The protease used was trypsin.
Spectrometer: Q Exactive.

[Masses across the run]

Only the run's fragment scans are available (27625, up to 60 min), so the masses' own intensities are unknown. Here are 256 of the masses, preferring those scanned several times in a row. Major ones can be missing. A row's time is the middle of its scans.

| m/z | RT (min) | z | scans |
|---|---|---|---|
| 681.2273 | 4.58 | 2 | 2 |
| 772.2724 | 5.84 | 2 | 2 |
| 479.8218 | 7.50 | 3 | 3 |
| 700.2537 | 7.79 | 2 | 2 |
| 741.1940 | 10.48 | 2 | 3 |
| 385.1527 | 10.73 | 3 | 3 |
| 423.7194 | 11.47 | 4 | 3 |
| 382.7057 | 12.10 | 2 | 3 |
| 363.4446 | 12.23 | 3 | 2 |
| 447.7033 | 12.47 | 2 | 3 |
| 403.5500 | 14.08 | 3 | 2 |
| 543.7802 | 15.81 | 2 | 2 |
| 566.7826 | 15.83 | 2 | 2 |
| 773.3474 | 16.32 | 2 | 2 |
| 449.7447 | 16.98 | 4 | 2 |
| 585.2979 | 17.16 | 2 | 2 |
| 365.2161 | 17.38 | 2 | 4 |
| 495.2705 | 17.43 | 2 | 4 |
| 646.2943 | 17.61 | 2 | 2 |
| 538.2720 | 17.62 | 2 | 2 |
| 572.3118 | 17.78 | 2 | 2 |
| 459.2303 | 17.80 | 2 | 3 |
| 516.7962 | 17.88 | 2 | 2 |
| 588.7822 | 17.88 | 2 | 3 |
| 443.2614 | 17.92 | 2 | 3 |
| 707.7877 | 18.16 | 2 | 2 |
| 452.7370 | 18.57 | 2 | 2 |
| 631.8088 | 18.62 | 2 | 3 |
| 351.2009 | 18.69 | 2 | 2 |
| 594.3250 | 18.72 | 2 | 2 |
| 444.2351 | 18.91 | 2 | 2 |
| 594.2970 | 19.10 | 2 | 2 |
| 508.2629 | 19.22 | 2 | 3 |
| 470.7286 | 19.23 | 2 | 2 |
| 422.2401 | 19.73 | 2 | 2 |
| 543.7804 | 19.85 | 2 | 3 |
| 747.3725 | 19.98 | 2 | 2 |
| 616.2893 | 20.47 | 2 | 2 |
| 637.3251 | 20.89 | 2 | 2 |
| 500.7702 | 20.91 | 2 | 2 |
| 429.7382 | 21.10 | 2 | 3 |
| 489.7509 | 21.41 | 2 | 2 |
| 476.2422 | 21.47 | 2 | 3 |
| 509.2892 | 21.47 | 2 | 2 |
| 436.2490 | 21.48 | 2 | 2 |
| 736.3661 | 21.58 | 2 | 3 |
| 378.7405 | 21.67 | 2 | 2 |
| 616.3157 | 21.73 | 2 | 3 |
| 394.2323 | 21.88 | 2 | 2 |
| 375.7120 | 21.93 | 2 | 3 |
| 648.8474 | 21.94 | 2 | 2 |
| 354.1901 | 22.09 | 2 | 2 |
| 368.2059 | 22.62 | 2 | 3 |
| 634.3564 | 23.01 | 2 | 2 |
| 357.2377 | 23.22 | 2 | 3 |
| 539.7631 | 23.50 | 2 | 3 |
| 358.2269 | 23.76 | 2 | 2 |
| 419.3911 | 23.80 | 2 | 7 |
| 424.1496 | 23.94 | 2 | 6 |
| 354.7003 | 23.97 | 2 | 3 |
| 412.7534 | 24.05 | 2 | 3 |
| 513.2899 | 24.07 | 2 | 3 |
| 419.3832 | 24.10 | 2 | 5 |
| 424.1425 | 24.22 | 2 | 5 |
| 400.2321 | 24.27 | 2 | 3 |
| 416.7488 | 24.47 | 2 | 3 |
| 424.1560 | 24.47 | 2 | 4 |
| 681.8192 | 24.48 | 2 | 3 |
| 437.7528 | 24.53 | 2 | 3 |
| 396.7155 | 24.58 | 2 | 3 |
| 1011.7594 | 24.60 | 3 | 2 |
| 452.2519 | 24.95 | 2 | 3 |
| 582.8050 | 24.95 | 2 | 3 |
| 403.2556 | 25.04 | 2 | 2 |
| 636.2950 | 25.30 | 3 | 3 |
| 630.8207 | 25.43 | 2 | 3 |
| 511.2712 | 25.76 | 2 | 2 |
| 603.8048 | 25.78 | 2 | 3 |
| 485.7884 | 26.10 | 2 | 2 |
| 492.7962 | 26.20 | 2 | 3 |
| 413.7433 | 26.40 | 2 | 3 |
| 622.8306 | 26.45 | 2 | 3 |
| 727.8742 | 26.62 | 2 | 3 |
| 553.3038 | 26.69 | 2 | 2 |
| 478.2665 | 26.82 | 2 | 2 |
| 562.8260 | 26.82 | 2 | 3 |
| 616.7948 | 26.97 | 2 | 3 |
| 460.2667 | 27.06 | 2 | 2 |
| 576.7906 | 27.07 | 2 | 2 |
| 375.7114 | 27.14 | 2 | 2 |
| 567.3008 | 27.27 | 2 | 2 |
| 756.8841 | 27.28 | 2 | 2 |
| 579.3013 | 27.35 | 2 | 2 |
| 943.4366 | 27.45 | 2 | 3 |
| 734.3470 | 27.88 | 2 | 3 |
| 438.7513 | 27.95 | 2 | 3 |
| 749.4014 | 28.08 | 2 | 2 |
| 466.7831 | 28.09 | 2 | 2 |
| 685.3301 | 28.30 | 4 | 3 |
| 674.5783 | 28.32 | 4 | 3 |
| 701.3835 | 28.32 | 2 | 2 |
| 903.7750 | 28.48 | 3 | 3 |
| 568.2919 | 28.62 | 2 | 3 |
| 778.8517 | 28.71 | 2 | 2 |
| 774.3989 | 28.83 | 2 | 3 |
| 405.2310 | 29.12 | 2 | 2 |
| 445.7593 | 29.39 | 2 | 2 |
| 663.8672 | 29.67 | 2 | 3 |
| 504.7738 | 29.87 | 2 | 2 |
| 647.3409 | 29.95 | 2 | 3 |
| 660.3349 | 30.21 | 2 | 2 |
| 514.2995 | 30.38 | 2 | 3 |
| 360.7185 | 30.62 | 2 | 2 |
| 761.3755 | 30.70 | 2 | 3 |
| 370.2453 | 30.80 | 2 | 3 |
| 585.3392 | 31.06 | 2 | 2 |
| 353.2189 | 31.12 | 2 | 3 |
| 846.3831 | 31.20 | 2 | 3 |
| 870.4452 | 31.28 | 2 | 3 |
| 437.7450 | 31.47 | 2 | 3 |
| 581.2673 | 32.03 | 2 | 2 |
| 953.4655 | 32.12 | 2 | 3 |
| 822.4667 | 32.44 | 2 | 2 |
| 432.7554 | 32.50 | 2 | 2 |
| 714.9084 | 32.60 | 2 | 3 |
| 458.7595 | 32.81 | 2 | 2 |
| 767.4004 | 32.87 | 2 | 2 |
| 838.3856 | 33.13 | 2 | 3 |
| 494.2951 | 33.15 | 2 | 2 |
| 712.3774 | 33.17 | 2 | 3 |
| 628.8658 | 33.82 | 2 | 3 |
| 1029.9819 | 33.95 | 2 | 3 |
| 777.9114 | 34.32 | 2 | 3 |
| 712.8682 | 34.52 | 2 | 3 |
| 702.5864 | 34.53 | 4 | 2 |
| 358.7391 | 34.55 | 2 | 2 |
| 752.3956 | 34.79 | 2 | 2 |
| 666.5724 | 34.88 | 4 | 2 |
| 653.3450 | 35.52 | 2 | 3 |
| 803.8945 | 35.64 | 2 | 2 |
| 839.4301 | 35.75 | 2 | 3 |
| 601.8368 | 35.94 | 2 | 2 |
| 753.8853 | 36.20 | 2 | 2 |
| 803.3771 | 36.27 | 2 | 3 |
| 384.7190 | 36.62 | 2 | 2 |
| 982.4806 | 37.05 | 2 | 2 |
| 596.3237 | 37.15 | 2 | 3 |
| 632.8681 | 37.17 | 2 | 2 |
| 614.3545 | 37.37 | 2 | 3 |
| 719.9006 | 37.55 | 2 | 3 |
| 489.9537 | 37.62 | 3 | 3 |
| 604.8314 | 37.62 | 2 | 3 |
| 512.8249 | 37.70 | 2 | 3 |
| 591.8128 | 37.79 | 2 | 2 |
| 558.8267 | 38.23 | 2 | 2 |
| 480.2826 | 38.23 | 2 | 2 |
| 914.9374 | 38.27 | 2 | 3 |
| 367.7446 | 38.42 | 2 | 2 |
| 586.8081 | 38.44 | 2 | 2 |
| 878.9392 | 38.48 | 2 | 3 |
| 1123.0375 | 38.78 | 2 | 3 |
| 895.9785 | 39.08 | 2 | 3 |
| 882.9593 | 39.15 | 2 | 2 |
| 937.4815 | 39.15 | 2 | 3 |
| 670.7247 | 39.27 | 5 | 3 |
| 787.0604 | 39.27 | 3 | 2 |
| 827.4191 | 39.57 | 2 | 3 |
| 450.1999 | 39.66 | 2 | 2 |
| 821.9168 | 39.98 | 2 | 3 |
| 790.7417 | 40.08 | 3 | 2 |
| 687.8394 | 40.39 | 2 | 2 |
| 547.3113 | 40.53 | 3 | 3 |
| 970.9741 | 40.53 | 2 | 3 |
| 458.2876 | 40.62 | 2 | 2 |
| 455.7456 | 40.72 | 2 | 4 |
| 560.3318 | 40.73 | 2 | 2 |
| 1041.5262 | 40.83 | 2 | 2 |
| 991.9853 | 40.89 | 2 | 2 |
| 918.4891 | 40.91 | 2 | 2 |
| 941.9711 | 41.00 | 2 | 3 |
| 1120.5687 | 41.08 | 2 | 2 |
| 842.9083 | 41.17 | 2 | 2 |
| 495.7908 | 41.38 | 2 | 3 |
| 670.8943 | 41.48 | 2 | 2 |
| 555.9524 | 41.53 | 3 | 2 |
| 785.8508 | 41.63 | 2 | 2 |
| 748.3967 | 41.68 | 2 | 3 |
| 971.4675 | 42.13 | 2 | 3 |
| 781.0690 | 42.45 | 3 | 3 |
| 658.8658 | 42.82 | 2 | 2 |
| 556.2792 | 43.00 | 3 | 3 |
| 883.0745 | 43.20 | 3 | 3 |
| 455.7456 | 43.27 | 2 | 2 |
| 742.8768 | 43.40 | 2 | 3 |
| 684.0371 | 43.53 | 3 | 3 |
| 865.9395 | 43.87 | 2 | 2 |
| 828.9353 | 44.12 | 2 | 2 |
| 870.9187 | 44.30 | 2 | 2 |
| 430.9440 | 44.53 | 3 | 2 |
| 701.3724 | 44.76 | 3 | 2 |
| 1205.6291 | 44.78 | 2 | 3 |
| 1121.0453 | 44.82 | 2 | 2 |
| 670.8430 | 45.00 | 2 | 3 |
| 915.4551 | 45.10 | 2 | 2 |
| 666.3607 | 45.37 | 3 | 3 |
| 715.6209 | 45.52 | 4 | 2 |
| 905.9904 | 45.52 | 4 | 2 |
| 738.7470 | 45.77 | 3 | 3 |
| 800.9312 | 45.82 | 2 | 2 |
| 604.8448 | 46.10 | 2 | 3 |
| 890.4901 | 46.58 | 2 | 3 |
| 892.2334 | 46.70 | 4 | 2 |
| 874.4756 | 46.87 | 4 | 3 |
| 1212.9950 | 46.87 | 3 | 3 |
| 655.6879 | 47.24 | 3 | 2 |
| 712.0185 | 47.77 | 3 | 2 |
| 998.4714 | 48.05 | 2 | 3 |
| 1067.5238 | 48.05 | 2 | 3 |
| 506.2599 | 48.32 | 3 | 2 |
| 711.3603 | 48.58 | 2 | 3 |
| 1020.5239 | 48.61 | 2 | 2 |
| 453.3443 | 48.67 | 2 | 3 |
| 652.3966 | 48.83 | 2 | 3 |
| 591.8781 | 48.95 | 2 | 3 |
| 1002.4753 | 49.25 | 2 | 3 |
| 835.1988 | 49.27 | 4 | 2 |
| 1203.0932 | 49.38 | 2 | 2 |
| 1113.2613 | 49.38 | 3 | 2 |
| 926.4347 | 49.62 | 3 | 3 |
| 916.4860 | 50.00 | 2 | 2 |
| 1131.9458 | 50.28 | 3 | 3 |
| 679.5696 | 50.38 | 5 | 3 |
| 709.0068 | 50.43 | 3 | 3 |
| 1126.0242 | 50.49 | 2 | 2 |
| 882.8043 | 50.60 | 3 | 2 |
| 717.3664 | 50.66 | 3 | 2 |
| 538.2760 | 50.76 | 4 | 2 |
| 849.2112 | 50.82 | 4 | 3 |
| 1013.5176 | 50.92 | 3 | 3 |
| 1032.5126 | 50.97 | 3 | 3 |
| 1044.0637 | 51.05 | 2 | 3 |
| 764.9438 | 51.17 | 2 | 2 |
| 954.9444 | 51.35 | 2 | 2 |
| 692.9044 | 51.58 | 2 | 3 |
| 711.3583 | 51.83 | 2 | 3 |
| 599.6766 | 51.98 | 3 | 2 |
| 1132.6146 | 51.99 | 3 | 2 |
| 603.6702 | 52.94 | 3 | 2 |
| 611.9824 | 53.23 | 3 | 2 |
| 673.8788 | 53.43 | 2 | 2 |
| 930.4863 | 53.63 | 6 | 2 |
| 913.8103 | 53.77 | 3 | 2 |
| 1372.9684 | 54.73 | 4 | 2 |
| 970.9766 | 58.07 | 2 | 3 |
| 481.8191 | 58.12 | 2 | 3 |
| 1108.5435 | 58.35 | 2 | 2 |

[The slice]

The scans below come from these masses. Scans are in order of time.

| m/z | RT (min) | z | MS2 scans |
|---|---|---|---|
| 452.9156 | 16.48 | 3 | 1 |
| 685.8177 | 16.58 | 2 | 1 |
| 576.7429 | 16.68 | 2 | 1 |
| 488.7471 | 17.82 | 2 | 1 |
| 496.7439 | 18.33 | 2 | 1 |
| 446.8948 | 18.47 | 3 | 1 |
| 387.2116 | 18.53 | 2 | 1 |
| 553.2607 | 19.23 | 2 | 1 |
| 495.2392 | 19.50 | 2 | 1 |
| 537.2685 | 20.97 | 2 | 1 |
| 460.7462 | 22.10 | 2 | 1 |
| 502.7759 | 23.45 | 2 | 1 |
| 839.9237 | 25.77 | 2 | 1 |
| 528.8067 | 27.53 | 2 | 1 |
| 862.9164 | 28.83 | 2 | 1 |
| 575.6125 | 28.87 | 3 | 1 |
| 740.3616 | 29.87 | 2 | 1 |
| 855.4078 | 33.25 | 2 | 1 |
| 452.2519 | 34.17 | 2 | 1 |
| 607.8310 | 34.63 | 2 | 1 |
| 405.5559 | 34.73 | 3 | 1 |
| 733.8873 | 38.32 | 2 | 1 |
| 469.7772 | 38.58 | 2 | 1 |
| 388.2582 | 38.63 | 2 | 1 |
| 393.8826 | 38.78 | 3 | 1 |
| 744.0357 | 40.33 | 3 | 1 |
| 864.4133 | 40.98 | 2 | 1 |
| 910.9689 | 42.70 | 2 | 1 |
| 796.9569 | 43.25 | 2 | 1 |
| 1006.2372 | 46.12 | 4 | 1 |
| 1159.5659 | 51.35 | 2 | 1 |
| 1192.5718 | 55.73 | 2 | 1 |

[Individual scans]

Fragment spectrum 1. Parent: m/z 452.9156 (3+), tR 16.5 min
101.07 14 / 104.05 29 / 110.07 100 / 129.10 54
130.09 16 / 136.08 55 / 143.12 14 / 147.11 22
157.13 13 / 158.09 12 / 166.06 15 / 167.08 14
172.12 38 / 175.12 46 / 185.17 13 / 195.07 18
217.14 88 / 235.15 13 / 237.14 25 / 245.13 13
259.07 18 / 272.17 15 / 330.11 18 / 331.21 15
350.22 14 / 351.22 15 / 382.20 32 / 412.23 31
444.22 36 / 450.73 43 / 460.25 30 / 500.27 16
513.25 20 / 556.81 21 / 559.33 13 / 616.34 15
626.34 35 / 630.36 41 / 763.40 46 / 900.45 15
Ions assigned: y1 (175.12) | y4 (513.25) | y5 (626.34) | y6 (763.40) | y6(2+) (382.20) | y7 (900.45) | y7(2+) (450.73) | y8(2+) (500.27) | y9(2+) (556.81) | b2 (245.13) | y1-17 (158.09) | a2 (217.14) | internal-VH (237.14) | internal-IVH (350.22) | imm. M (104.05) | imm. H (110.07)
Leading candidate: MIIVHHLNHSR - very strong

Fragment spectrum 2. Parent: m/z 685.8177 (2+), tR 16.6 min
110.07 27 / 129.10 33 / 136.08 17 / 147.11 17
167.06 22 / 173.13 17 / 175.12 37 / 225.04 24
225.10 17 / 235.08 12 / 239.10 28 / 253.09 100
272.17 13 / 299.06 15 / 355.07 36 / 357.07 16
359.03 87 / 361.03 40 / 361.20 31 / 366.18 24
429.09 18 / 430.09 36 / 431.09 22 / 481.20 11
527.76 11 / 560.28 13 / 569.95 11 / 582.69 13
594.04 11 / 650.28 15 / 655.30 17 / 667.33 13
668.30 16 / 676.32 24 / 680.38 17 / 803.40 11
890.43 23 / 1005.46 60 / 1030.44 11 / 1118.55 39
Ions assigned: y1 (175.12) | y5 (560.28) | y8 (803.40) | y9 (890.43) | y10 (1005.46) | y11 (1118.55) | b2 (253.09) | b3 (366.18) | b4 (481.20) | b2-18 (235.08) | a2 (225.10) | imm. H (110.07)
Leading candidate: DHLDSGSVSSPNR - very strong

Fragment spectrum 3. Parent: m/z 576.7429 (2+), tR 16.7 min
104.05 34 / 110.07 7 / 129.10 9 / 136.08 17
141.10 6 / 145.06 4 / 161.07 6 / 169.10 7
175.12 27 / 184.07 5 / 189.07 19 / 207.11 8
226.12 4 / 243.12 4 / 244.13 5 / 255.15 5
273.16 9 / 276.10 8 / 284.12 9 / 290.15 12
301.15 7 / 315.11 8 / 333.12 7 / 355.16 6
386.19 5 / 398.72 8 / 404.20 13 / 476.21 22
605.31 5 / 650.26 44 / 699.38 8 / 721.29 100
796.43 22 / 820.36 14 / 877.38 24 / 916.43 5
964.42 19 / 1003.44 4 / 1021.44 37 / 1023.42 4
Ions assigned: y1 (175.12) | y2 (290.15) | y4 (476.21) | y5 (650.26) | y6 (721.29) | y7 (820.36) | y8 (877.38) | y9 (964.42) | y10 (1021.44) | b2 (189.07) | b3 (276.10) | b4 (333.12) | y10-18 (1003.44) | b4-18 (315.11) | a2 (161.07) | internal-GS (145.06) | internal-SGV-18 (226.12) | internal-SGV (244.13) | internal-GSGV (301.15) | imm. M (104.05)
Leading candidate: MGSGVAC(+71.04)GEDR - very strong

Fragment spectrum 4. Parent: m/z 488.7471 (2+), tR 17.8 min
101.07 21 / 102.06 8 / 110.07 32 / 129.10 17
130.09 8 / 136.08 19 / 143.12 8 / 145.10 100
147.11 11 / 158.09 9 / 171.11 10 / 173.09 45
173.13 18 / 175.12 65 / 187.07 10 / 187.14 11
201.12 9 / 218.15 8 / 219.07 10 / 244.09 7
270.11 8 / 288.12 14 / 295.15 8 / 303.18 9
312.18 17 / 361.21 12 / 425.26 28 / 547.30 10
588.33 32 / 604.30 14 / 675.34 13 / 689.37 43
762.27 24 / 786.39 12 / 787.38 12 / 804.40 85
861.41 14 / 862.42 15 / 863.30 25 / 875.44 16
Ions assigned: y1 (175.12) | y2 (312.18) | y3 (425.26) | y4 (588.33) | y5 (689.37) | y6 (804.40) | y7 (875.44) | b2 (173.09) | b3 (288.12) | y1-17 (158.09) | y2-17 (295.15) | y6-18 (786.39) | y6-17 (787.38) | b3-18 (270.11) | a2 (145.10) | internal-AD (187.07) | imm. H (110.07) | imm. Y (136.08)
Leading candidate: TADTYLHR - very strong

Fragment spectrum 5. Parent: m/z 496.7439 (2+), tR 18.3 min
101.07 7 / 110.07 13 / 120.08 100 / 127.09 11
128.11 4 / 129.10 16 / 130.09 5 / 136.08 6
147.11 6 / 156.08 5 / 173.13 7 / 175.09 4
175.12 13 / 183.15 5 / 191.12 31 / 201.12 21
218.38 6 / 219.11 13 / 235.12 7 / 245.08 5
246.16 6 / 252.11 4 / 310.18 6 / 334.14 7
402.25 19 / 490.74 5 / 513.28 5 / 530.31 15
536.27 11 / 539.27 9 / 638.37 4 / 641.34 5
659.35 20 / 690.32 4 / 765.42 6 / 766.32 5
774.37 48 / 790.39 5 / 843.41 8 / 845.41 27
Ions assigned: y1 (175.12) | y2 (246.16) | y4 (402.25) | y5 (530.31) | y6 (659.35) | y7 (774.37) | y8 (845.41) | b2 (219.11) | b3 (334.14) | y5-17 (513.28) | y6-18 (641.34) | a2 (191.12) | internal-DE (245.08) | imm. Q (101.07) | imm. F (120.08)
Leading candidate: FADEQGVAR - very strong

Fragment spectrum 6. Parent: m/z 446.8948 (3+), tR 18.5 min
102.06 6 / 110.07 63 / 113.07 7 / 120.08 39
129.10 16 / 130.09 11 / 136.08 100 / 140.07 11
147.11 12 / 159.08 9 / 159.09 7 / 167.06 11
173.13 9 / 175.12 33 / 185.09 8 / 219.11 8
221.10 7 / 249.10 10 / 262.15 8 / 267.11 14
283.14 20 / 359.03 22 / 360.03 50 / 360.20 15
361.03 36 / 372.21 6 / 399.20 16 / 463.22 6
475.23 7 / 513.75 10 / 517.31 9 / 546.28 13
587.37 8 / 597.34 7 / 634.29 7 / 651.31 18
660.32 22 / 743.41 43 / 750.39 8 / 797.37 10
Ions assigned: y1 (175.12) | y4 (517.31) | y6 (743.41) | y6(2+) (372.21) | y9-17(2+) (546.28) | a1 (102.06) | imm. H (110.07)
Leading candidate: ETVEHPETQLR - strong

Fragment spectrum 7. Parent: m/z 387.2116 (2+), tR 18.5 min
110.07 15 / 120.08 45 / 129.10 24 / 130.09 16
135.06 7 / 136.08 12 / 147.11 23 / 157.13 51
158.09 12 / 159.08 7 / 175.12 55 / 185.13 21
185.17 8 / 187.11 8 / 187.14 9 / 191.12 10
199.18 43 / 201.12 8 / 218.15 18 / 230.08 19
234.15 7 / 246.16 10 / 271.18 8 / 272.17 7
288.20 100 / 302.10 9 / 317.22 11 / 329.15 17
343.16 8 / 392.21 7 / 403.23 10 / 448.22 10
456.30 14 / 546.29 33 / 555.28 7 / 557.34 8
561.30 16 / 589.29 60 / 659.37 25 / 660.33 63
Ions assigned: y1 (175.12) | y2 (288.20) | y3 (403.23) | y5 (589.29) | y6 (660.33) | b2 (185.13) | y1-17 (158.09) | y2-17 (271.18) | a2 (157.13) | internal-GED (302.10)
Leading candidate: LAGEDIR - very strong

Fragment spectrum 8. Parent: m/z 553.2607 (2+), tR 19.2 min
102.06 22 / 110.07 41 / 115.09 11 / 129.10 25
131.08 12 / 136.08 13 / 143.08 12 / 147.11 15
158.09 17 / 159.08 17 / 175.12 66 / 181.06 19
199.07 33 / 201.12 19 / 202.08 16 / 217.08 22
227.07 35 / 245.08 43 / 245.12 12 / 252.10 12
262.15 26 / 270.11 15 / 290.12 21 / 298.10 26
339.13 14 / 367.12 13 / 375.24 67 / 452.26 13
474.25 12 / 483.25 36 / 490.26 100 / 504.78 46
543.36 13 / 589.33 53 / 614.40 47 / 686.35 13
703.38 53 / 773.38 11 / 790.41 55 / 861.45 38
Ions assigned: y1 (175.12) | y2 (262.15) | y3 (375.24) | y4 (490.26) | y5 (589.33) | y6 (703.38) | y7 (790.41) | y8 (861.45) | b2 (245.08) | y1-17 (158.09) | y2-17 (245.12) | y6-17 (686.35) | y7-17 (773.38) | b2-18 (227.07) | b3-18 (298.10) | a1 (102.06) | a2 (217.08) | internal-AS-28 (131.08) | internal-AS (159.08) | internal-LS (201.12) | internal-SN (202.08)
Leading candidate: EDASNVDLSR - very strong

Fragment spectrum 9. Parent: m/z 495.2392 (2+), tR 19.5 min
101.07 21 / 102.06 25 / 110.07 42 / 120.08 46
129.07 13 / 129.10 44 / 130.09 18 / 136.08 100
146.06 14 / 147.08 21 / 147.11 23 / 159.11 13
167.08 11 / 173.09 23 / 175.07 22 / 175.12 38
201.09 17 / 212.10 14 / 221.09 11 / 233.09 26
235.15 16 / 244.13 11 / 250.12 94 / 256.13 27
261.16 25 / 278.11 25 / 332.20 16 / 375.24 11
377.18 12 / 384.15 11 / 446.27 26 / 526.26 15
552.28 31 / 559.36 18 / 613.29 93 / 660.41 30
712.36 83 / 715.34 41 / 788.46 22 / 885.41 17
Ions assigned: y1 (175.12) | y4 (526.26) | y5 (613.29) | y6 (712.36) | b2 (278.11) | b3 (377.18) | a2 (250.12) | imm. Y (136.08)
Leading candidate: NYVSSTYR - strong

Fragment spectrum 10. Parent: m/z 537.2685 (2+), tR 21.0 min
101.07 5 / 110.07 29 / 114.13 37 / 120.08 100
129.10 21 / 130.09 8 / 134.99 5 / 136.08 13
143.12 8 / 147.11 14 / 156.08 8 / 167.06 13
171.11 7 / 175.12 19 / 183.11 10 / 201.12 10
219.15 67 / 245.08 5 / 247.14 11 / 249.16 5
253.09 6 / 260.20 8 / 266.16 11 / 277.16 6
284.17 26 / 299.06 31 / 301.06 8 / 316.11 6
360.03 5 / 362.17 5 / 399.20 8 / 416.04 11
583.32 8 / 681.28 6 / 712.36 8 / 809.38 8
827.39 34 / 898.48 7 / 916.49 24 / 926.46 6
Ions assigned: y1 (147.11) | y2 (284.17) | y3 (399.20) | y5 (583.32) | y6 (712.36) | y7 (827.39) | y8 (926.46) | b2 (247.14) | b3 (362.17) | y1-18 (129.10) | y1-17 (130.09) | y2-18 (266.16) | y7-18 (809.38) | a2 (219.15) | internal-DE (245.08) | internal-DH (253.09) | internal-DEA (316.11) | imm. H (110.07) | imm. F (120.08)
Leading candidate: FVDEALDHK - very strong

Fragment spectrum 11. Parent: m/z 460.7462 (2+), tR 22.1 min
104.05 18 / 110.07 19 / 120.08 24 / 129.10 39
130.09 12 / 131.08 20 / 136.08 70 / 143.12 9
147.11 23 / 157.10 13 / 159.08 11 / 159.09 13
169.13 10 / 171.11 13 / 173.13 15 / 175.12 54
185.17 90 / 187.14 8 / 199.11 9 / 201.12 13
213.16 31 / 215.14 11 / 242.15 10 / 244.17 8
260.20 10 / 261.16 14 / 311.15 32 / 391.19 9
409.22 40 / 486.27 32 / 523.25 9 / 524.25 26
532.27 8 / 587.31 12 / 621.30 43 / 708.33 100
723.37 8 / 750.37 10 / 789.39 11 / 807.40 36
Ions assigned: y1 (175.12) | y3 (409.22) | y4 (524.25) | y5 (621.30) | y5(2+) (311.15) | y6 (708.33) | y7 (807.40) | b2 (213.16) | y7-18 (789.39) | a2 (185.17) | imm. Y (136.08)
Leading candidate: LVSPDAYR - very strong

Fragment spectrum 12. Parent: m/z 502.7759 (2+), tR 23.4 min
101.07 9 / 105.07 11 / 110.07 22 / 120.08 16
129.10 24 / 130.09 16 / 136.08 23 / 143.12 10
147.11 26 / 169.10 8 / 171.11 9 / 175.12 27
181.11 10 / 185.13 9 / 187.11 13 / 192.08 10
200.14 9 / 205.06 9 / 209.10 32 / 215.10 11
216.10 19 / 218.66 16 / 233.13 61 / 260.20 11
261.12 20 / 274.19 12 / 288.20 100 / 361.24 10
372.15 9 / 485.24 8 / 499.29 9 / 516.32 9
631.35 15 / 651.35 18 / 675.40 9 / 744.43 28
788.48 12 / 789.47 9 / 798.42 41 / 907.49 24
Ions assigned: y1 (147.11) | y2 (260.20) | y4 (516.32) | y5 (631.35) | y6 (744.43) | y7 (907.49) | b2 (261.12) | y1-18 (129.10) | y1-17 (130.09) | y4-17 (499.29) | a2 (233.13) | internal-DQQ (372.15) | internal-LDQQ (485.24) | imm. Q (101.07) | imm. Y (136.08)
Leading candidate: PYLDQQIK - very strong

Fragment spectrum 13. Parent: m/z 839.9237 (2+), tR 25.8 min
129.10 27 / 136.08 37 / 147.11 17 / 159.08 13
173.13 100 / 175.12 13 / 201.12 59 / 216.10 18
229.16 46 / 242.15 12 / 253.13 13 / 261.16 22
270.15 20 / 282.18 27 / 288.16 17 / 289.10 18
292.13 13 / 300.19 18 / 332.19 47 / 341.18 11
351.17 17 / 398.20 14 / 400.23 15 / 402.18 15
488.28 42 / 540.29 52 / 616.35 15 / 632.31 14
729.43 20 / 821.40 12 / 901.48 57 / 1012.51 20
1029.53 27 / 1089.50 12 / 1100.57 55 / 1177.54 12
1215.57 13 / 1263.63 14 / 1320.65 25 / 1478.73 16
Ions assigned: -
Leading candidate: no confident match

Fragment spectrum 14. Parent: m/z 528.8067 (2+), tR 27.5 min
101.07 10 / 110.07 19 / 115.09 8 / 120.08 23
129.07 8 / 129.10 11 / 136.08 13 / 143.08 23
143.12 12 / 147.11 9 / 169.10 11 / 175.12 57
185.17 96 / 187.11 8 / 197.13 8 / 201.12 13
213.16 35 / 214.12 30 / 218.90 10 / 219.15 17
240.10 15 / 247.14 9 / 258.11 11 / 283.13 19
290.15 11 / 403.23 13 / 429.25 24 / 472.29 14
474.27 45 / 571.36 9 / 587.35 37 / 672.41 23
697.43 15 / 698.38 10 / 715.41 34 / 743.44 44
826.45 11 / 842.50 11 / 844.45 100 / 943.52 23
Ions assigned: y1 (175.12) | y2 (290.15) | y3 (403.23) | y4 (474.27) | y5 (587.35) | y6 (715.41) | y7 (844.45) | y8 (943.52) | b2 (213.16) | y6-17 (698.38) | y7-18 (826.45) | a2 (185.17) | internal-EQ-18 (240.10) | internal-EQ (258.11) | imm. Q (101.07)
Leading candidate: IVEQLAIDR - very strong

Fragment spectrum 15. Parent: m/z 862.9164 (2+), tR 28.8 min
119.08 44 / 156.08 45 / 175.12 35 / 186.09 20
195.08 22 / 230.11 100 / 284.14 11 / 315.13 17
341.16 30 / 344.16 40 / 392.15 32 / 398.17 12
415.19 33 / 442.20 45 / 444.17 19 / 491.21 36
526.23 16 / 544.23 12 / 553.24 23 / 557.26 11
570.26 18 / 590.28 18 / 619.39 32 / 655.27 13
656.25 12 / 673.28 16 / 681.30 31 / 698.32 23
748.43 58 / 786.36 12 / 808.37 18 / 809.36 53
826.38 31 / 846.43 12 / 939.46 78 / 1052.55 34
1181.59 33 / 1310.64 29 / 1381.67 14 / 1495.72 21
Ions assigned: y1 (156.08) | y3 (284.14) | y4 (341.16) | y5 (442.20) | y6 (570.26) | y7 (698.32) | y8 (826.38) | y9 (939.46) | y10 (1052.55) | y11 (1181.59) | y12 (1310.64) | y13 (1381.67) | y14 (1495.72) | b2 (230.11) | b3 (344.16) | b4 (415.19) | b5 (544.23) | b6 (673.28) | b7 (786.36) | y6-17 (553.24) | y7-17 (681.30) | y8-18 (808.37) | y8-17 (809.36) | b4-17 (398.17) | b5-18 (526.23) | b6-18 (655.27) | b6-17 (656.25) | internal-NA (186.09) | internal-NAE (315.13) | internal-NAEE (444.17)
Leading candidate: TQNAEEIIQQQTGGAH - very strong

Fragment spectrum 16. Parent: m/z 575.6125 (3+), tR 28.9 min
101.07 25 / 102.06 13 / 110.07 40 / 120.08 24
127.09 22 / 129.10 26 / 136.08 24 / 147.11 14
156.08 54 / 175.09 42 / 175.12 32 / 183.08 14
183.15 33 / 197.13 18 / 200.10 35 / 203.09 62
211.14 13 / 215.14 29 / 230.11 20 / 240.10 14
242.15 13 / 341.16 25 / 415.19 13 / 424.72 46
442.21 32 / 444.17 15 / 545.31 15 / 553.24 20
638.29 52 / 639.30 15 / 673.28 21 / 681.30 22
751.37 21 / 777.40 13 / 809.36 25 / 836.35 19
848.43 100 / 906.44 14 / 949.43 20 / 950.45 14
Same neutral mass as scan 15, at another charge and at about the same time. Recurring here: scan 15's b2, b4, b6, y1, y4 and y5.
Ions assigned: y1 (156.08) | y4 (341.16) | y5 (442.21) | b2 (230.11) | b4 (415.19) | b6 (673.28) | y6-17 (553.24) | y7-17 (681.30) | y8-17 (809.36) | internal-NAEE (444.17) | imm. Q (101.07) | imm. E (102.06) | imm. H (110.07)
Leading candidate: TQNAEEIIQQQTGGAH - strong

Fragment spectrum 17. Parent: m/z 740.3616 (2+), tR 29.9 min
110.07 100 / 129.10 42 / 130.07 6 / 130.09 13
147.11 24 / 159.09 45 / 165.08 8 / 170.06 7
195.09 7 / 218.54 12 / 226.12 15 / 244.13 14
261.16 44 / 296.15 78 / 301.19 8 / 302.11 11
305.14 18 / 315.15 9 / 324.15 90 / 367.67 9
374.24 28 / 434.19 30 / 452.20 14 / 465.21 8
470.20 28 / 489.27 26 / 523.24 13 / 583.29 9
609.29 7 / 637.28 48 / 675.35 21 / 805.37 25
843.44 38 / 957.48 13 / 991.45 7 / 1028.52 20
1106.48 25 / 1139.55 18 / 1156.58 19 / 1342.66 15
Ions assigned: y1 (147.11) | y2 (261.16) | y3 (374.24) | y4 (489.27) | y5 (675.35) | y7 (843.44) | y8 (957.48) | y9 (1028.52) | y10 (1156.58) | y11 (1342.66) | b2 (324.15) | b3 (452.20) | b4 (523.24) | b5 (637.28) | b6(2+) (367.67) | b7 (805.37) | b8 (991.45) | b9 (1106.48) | y1-18 (129.10) | y1-17 (130.09) | y2-17 (244.13) | y10-17 (1139.55) | b3-18 (434.19) | a2 (296.15) | a5 (609.29) | internal-WD (302.11) | internal-WQ (315.15) | internal-PAWD (470.20) | internal-PAWDL (583.29) | imm. H (110.07) | imm. W (159.09)
Leading candidate: HWQANPAWDLNK - very strong

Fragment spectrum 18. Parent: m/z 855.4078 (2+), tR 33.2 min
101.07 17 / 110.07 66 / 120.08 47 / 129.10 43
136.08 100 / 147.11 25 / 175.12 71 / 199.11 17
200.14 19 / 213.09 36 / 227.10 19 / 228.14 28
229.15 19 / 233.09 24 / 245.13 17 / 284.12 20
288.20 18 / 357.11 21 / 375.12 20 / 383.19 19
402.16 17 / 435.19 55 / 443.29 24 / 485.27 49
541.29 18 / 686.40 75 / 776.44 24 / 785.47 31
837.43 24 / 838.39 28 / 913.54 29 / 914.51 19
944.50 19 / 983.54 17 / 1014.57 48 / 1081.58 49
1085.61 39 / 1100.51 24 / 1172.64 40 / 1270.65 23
Ions assigned: y1 (175.12) | y8 (686.40) | y9 (785.47) | y11 (1014.57) | y12 (1085.61) | y13 (1172.64) | b4 (375.12) | b4-18 (357.11) | internal-VGA (228.14) | imm. Q (101.07) | imm. Y (136.08)
Leading candidate: N(+0.98)GSDYSATQVGALAGAAR - strong

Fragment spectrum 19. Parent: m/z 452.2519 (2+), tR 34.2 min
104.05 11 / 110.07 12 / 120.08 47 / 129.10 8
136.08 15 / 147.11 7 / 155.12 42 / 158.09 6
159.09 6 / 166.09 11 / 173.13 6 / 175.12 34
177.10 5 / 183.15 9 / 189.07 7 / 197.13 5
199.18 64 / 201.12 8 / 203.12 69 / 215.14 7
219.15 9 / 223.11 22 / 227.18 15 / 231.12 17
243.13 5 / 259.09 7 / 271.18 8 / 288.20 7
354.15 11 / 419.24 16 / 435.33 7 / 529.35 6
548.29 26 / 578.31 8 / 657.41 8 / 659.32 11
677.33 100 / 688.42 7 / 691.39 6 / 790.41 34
Ions assigned: y1 (175.12) | y2 (288.20) | y3 (419.24) | y4 (548.29) | y5 (677.33) | y6 (790.41) | b2 (227.18) | y1-17 (158.09) | y2-17 (271.18) | y5-18 (659.32) | a2 (199.18) | internal-LE-28 (215.14) | internal-LE (243.13) | internal-EE (259.09) | imm. M (104.05)
Leading candidate: LLEEMLR - weak; else ILEEMIR - weak; else IIEELMR - very weak

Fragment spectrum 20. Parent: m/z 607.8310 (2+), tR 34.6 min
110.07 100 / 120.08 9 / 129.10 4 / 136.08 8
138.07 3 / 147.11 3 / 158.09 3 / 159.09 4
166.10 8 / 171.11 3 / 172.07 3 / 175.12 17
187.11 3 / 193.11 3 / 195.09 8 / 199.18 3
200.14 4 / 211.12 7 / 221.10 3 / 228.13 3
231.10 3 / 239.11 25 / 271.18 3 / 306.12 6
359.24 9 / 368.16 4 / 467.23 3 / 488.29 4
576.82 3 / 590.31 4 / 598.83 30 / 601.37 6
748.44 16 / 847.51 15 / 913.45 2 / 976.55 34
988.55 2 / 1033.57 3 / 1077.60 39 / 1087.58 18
Ions assigned: y1 (175.12) | y3 (359.24) | y4 (488.29) | y5 (601.37) | y6 (748.44) | y7 (847.51) | y8 (976.55) | y9 (1077.60) | b2 (239.11) | b3 (368.16) | b4 (467.23) | y1-17 (158.09) | y2-17 (271.18) | b2-18 (221.10) | a2 (211.12) | prec-18(2+) (598.83) | internal-TE (231.10) | imm. H (110.07) | imm. F (120.08)
Leading candidate: HTEVFLEALR - very strong

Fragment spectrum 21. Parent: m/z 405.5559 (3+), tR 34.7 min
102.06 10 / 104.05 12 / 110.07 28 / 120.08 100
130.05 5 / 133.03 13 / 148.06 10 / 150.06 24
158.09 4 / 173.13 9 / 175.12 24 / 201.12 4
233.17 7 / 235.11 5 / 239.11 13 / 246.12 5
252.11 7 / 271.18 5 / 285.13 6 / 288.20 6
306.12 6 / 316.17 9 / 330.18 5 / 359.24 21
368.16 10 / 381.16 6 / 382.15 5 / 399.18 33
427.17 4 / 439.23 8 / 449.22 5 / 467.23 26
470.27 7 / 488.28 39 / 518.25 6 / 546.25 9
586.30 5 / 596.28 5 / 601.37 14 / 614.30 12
The same neutral mass as scan 20, in a different charge state and at about the same time. The peaks in common include scan 20's b2, b3, b4, y1, y3, y4 and y5.
Ions assigned: y1 (175.12) | y2 (288.20) | y3 (359.24) | y4 (488.28) | y5 (601.37) | b2 (239.11) | b3 (368.16) | b4 (467.23) | b5 (614.30) | y1-17 (158.09) | y2-17 (271.18) | y4-18 (470.27) | b4-18 (449.22) | b5-18 (596.28) | a4 (439.23) | a5 (586.30) | imm. E (102.06) | imm. H (110.07) | imm. F (120.08)
Leading candidate: HTEVFLEALR - very strong

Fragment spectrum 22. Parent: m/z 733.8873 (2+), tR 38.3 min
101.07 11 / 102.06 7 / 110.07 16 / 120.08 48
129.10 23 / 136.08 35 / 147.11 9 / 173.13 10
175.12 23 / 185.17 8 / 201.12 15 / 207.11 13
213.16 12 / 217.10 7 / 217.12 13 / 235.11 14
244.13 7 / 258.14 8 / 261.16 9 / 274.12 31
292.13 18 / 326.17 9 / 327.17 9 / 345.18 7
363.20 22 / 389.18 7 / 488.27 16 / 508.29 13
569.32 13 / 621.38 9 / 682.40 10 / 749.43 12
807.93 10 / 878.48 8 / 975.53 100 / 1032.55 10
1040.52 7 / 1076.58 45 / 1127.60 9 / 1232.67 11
Ions assigned: y1 (175.12) | y4 (508.29) | y5 (621.38) | y6 (749.43) | y7 (878.48) | y8 (975.53) | y8(2+) (488.27) | y9 (1076.58) | y11 (1232.67) | b2 (235.11) | b3 (292.13) | b2-18 (217.10) | b3-18 (274.12) | a2 (207.11) | internal-VT-28 (173.13) | internal-VT (201.12) | internal-SGV (244.13) | internal-GVT (258.14) | imm. Q (101.07) | imm. E (102.06) | imm. F (120.08) | imm. Y (136.08)
Leading candidate: FSGVTPEQLGYIR - very strong

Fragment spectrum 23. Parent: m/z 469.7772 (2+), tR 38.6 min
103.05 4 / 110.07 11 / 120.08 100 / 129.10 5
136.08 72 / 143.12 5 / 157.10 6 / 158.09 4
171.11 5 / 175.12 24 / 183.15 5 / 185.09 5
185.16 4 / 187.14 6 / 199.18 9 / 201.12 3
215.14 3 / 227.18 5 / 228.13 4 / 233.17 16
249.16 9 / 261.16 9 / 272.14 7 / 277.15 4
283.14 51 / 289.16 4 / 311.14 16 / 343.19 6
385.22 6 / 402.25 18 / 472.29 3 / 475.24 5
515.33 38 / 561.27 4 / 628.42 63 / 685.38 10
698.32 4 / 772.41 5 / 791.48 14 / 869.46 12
Ions assigned: y1 (175.12) | y2 (289.16) | y3 (402.25) | y4 (515.33) | y5 (628.42) | y6 (791.48) | b2 (311.14) | y1-17 (158.09) | y2-17 (272.14) | y3-17 (385.22) | a2 (283.14) | internal-II-28 (199.18) | internal-II (227.18) | internal-LN (228.13) | internal-YI-28 (249.16) | internal-YI (277.15) | imm. F (120.08) | imm. Y (136.08)
Leading candidate: FYIILNR - very strong

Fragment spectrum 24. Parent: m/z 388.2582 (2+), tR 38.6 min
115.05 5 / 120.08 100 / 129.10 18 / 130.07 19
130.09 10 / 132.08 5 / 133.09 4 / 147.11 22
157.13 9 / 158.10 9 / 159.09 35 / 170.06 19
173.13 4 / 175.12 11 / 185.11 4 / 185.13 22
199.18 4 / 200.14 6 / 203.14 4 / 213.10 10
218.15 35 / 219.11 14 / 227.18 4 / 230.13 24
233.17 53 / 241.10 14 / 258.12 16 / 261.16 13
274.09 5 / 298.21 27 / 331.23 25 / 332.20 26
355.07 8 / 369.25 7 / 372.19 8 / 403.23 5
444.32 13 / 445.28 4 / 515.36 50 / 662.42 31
Ions assigned: y1 (147.11) | y2 (218.15) | y3 (331.23) | y4 (444.32) | y5 (515.36) | y6 (662.42) | b2 (261.16) | b3 (332.20) | b4 (445.28) | y1-18 (129.10) | y1-17 (130.09) | y2-18 (200.14) | a2 (233.17) | internal-AL-28 (157.13) | internal-AL (185.13) | internal-LL-28 (199.18) | internal-FA (219.11) | internal-LL (227.18) | internal-ALL (298.21) | internal-ALLA (369.25) | imm. F (120.08)
Leading candidate: LFALLAK - strong

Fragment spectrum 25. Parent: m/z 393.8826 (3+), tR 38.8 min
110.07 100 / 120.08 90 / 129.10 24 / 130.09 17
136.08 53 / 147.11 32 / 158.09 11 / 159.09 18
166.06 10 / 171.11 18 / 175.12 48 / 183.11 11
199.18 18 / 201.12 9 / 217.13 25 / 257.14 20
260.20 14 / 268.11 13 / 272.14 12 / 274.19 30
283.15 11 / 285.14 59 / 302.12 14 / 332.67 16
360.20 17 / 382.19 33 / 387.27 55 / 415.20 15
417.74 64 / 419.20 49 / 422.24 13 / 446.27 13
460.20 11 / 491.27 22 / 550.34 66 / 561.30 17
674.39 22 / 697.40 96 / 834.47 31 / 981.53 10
Ions assigned: y1 (175.12) | y2 (274.19) | y3 (387.27) | y4 (550.34) | y5 (697.40) | y6 (834.47) | y6(2+) (417.74) | y7 (981.53) | y7(2+) (491.27) | y8(3+) (360.20) | y1-17 (158.09) | a2 (171.11) | internal-FH (285.14) | internal-PFH (382.19) | imm. H (110.07) | imm. F (120.08) | imm. Y (136.08)
Leading candidate: TPFHFYLVR - very strong

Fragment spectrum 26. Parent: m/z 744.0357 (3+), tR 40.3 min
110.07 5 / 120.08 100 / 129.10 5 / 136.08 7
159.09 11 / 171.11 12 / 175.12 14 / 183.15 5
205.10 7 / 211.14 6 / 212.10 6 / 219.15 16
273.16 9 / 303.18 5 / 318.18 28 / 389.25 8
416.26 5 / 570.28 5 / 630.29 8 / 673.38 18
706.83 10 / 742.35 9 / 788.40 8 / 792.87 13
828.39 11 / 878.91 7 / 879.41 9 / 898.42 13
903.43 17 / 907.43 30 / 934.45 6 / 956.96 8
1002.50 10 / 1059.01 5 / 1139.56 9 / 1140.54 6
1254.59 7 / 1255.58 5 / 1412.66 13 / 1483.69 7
Ions assigned: y1 (175.12) | y2 (303.18) | y3 (416.26) | y5 (673.38) | y6 (788.40) | y7 (903.43) | y8 (1002.50) | y9 (1139.56) | y10 (1254.59) | y12 (1412.66) | y12(2+) (706.83) | y13 (1483.69) | y13(2+) (742.35) | y14(2+) (792.87) | y15(2+) (828.39) | y16(2+) (878.91) | y17(2+) (907.43) | y18(2+) (956.96) | y20(2+) (1059.01) | b2 (171.11) | b3 (318.18) | y17-18(2+) (898.42) | internal-GF (205.10) | imm. H (110.07) | imm. F (120.08) | imm. W (159.09) | y16(2+)+i (879.41)
Leading candidate: IGFVGTATAGTDHVDDAWLQR - very strong

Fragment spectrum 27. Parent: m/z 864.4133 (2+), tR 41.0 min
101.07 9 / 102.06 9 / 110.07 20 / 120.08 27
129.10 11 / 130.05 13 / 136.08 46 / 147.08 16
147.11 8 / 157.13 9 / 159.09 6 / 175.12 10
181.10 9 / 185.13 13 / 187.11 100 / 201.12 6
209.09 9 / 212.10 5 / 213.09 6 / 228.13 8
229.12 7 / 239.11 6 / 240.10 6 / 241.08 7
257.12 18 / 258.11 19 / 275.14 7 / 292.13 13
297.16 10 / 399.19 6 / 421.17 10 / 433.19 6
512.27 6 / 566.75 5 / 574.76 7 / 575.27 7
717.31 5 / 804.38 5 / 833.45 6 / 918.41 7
Ions assigned: -
Leading candidate: none found

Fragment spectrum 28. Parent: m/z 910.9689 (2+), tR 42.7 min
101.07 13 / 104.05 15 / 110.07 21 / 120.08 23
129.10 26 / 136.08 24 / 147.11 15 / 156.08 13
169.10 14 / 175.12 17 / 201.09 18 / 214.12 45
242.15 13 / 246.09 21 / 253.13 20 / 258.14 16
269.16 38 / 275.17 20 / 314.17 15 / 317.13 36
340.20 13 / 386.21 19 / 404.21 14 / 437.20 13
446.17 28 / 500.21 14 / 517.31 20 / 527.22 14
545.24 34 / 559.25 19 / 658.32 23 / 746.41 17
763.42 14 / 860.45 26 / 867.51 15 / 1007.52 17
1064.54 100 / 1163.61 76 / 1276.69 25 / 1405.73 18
Ions assigned: y1 (147.11) | y2 (275.17) | y3 (404.21) | y6 (746.41) | y7 (860.45) | y8 (1007.52) | y9 (1064.54) | y10 (1163.61) | y11 (1276.69) | y12 (1405.73) | b3 (214.12) | b6 (545.24) | b7 (658.32) | y2-17 (258.14) | y3-18 (386.21) | a2 (129.10) | internal-AE (201.09) | internal-QL (242.15) | internal-GGM (246.09) | internal-AEI (314.17) | internal-GGMA (317.13) | imm. Q (101.07) | imm. M (104.05) | imm. F (120.08)
Leading candidate: VGGMAEIVGFNTQLEQK - very strong

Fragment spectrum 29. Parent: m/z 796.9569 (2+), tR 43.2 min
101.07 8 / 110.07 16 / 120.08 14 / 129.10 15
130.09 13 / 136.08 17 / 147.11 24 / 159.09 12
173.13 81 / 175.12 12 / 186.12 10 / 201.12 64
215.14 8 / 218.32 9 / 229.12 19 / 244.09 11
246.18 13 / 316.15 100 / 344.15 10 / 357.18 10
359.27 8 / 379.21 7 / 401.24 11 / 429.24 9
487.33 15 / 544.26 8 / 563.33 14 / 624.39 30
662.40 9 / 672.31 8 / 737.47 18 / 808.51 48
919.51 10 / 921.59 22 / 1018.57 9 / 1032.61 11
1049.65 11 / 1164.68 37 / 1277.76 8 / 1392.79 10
Ions assigned: y1 (147.11) | y2 (246.18) | y3 (359.27) | y4 (487.33) | y5 (624.39) | y6 (737.47) | y7 (808.51) | y8 (921.59) | y9 (1049.65) | y10 (1164.68) | y11 (1277.76) | y12 (1392.79) | b2 (201.12) | b3 (316.15) | b4 (429.24) | b5 (544.26) | y1-18 (129.10) | y1-17 (130.09) | a2 (173.13) | a4 (401.24) | internal-LD (229.12) | internal-DQ (244.09) | internal-DID (344.15) | internal-IDQ (357.18) | internal-LHQ (379.21) | imm. Q (101.07) | imm. H (110.07)
Leading candidate: SLDIDQIALHQLVK - very strong

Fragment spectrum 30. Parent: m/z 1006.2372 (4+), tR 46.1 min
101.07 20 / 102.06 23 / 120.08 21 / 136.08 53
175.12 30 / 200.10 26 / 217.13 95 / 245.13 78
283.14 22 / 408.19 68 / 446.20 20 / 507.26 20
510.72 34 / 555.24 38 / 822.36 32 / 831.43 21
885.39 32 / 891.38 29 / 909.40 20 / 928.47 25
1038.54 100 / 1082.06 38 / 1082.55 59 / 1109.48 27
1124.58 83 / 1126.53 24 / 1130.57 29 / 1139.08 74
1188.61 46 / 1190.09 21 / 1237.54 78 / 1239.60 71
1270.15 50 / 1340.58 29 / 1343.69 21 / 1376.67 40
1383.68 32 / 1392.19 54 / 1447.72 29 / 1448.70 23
Ions assigned: -
Leading candidate: not identified

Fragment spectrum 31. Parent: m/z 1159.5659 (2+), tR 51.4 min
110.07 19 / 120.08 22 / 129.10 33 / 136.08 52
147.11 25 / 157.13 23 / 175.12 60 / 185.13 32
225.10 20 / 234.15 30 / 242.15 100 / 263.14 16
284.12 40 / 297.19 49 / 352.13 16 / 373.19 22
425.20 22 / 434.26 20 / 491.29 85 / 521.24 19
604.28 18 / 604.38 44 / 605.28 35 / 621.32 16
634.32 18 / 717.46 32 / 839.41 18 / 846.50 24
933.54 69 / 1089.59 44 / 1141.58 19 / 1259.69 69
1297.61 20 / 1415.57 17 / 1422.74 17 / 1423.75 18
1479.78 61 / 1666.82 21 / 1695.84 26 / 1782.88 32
Ions assigned: y1 (147.11) | y2 (234.15) | y4 (434.26) | y5 (491.29) | y6 (604.38) | y7 (717.46) | y8 (846.50) | y10 (1089.59) | y12 (1259.69) | y13 (1422.74) | y14 (1479.78) | y16 (1695.84) | y17 (1782.88) | b2 (185.13) | b3 (242.15) | b4 (373.19) | y1-18 (129.10) | y16-18(2+) (839.41) | b6-18 (605.28) | a2 (157.13) | internal-GMY (352.13) | imm. Y (136.08) | y13+i (1423.75)
Leading candidate: ALGMYSSEGYGLNEELLGSLSK - very strong

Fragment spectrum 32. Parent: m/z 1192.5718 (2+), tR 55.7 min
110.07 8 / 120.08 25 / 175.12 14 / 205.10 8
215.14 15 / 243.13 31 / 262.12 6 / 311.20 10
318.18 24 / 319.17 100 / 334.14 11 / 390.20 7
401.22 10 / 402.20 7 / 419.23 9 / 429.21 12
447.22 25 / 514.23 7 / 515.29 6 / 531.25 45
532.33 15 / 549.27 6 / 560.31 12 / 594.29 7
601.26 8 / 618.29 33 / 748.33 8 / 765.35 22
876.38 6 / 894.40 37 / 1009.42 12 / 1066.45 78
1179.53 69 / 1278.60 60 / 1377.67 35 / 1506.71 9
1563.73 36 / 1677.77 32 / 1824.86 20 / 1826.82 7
Ions assigned: y1 (175.12) | y3 (319.17) | y5 (531.25) | y6 (618.29) | y7 (765.35) | y8 (894.40) | y9 (1009.42) | y10 (1066.45) | y11 (1179.53) | y12 (1278.60) | y13 (1377.67) | y14 (1506.71) | y15 (1563.73) | y16 (1677.77) | y17 (1824.86) | b2 (243.13) | b3 (390.20) | b4 (447.22) | b5 (560.31) | y5-17 (514.23) | y6-17 (601.26) | y7-17 (748.33) | y8-18 (876.38) | b4-18 (429.21) | a2 (215.14) | a4 (419.23) | internal-FG (205.10) | internal-FN (262.12) | internal-FGL (318.18) | internal-EFG (334.14) | imm. F (120.08)
Leading candidate: LEFGLFNGEVVLGDEFSPDGSR - very strong

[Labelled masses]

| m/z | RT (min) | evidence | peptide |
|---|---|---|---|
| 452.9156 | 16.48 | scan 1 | MIIVHHLNHSR |
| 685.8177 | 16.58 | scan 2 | DHLDSGSVSSPNR |
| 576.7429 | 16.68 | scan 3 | MGSGVAC(+71.04)GEDR |
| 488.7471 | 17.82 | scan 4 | TADTYLHR |
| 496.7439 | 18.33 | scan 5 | FADEQGVAR |
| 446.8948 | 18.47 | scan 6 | ETVEHPETQLR |
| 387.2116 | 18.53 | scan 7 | LAGEDIR |
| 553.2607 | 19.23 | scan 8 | EDASNVDLSR |
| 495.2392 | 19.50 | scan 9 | NYVSSTYR |
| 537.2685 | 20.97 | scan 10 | FVDEALDHK |
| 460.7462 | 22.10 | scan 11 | LVSPDAYR |
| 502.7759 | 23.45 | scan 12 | PYLDQQIK |
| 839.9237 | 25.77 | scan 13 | unlabelled |
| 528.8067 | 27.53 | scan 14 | IVEQLAIDR |
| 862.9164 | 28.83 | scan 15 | TQNAEEIIQQQTGGAH |
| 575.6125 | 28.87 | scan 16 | TQNAEEIIQQQTGGAH |
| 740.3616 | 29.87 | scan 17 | HWQANPAWDLNK |
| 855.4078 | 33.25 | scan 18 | N(+0.98)GSDYSATQVGALAGAAR |
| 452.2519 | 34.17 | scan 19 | LLEEMLR (I or L uncertain) |
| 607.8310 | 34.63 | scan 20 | HTEVFLEALR |
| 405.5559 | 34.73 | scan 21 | HTEVFLEALR |
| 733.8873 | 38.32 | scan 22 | FSGVTPEQLGYIR |
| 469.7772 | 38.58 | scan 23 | FYIILNR |
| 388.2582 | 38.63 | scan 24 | LFALLAK |
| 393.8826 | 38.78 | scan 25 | TPFHFYLVR |
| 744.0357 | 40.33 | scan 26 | IGFVGTATAGTDHVDDAWLQR |
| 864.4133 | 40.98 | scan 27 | unlabelled |
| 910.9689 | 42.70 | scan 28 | VGGMAEIVGFNTQLEQK |
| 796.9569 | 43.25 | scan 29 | SLDIDQIALHQLVK |
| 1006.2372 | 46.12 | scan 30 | unlabelled |
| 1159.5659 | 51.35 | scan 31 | ALGMYSSEGYGLNEELLGSLSK |
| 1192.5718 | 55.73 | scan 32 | LEFGLFNGEVVLGDEFSPDGSR |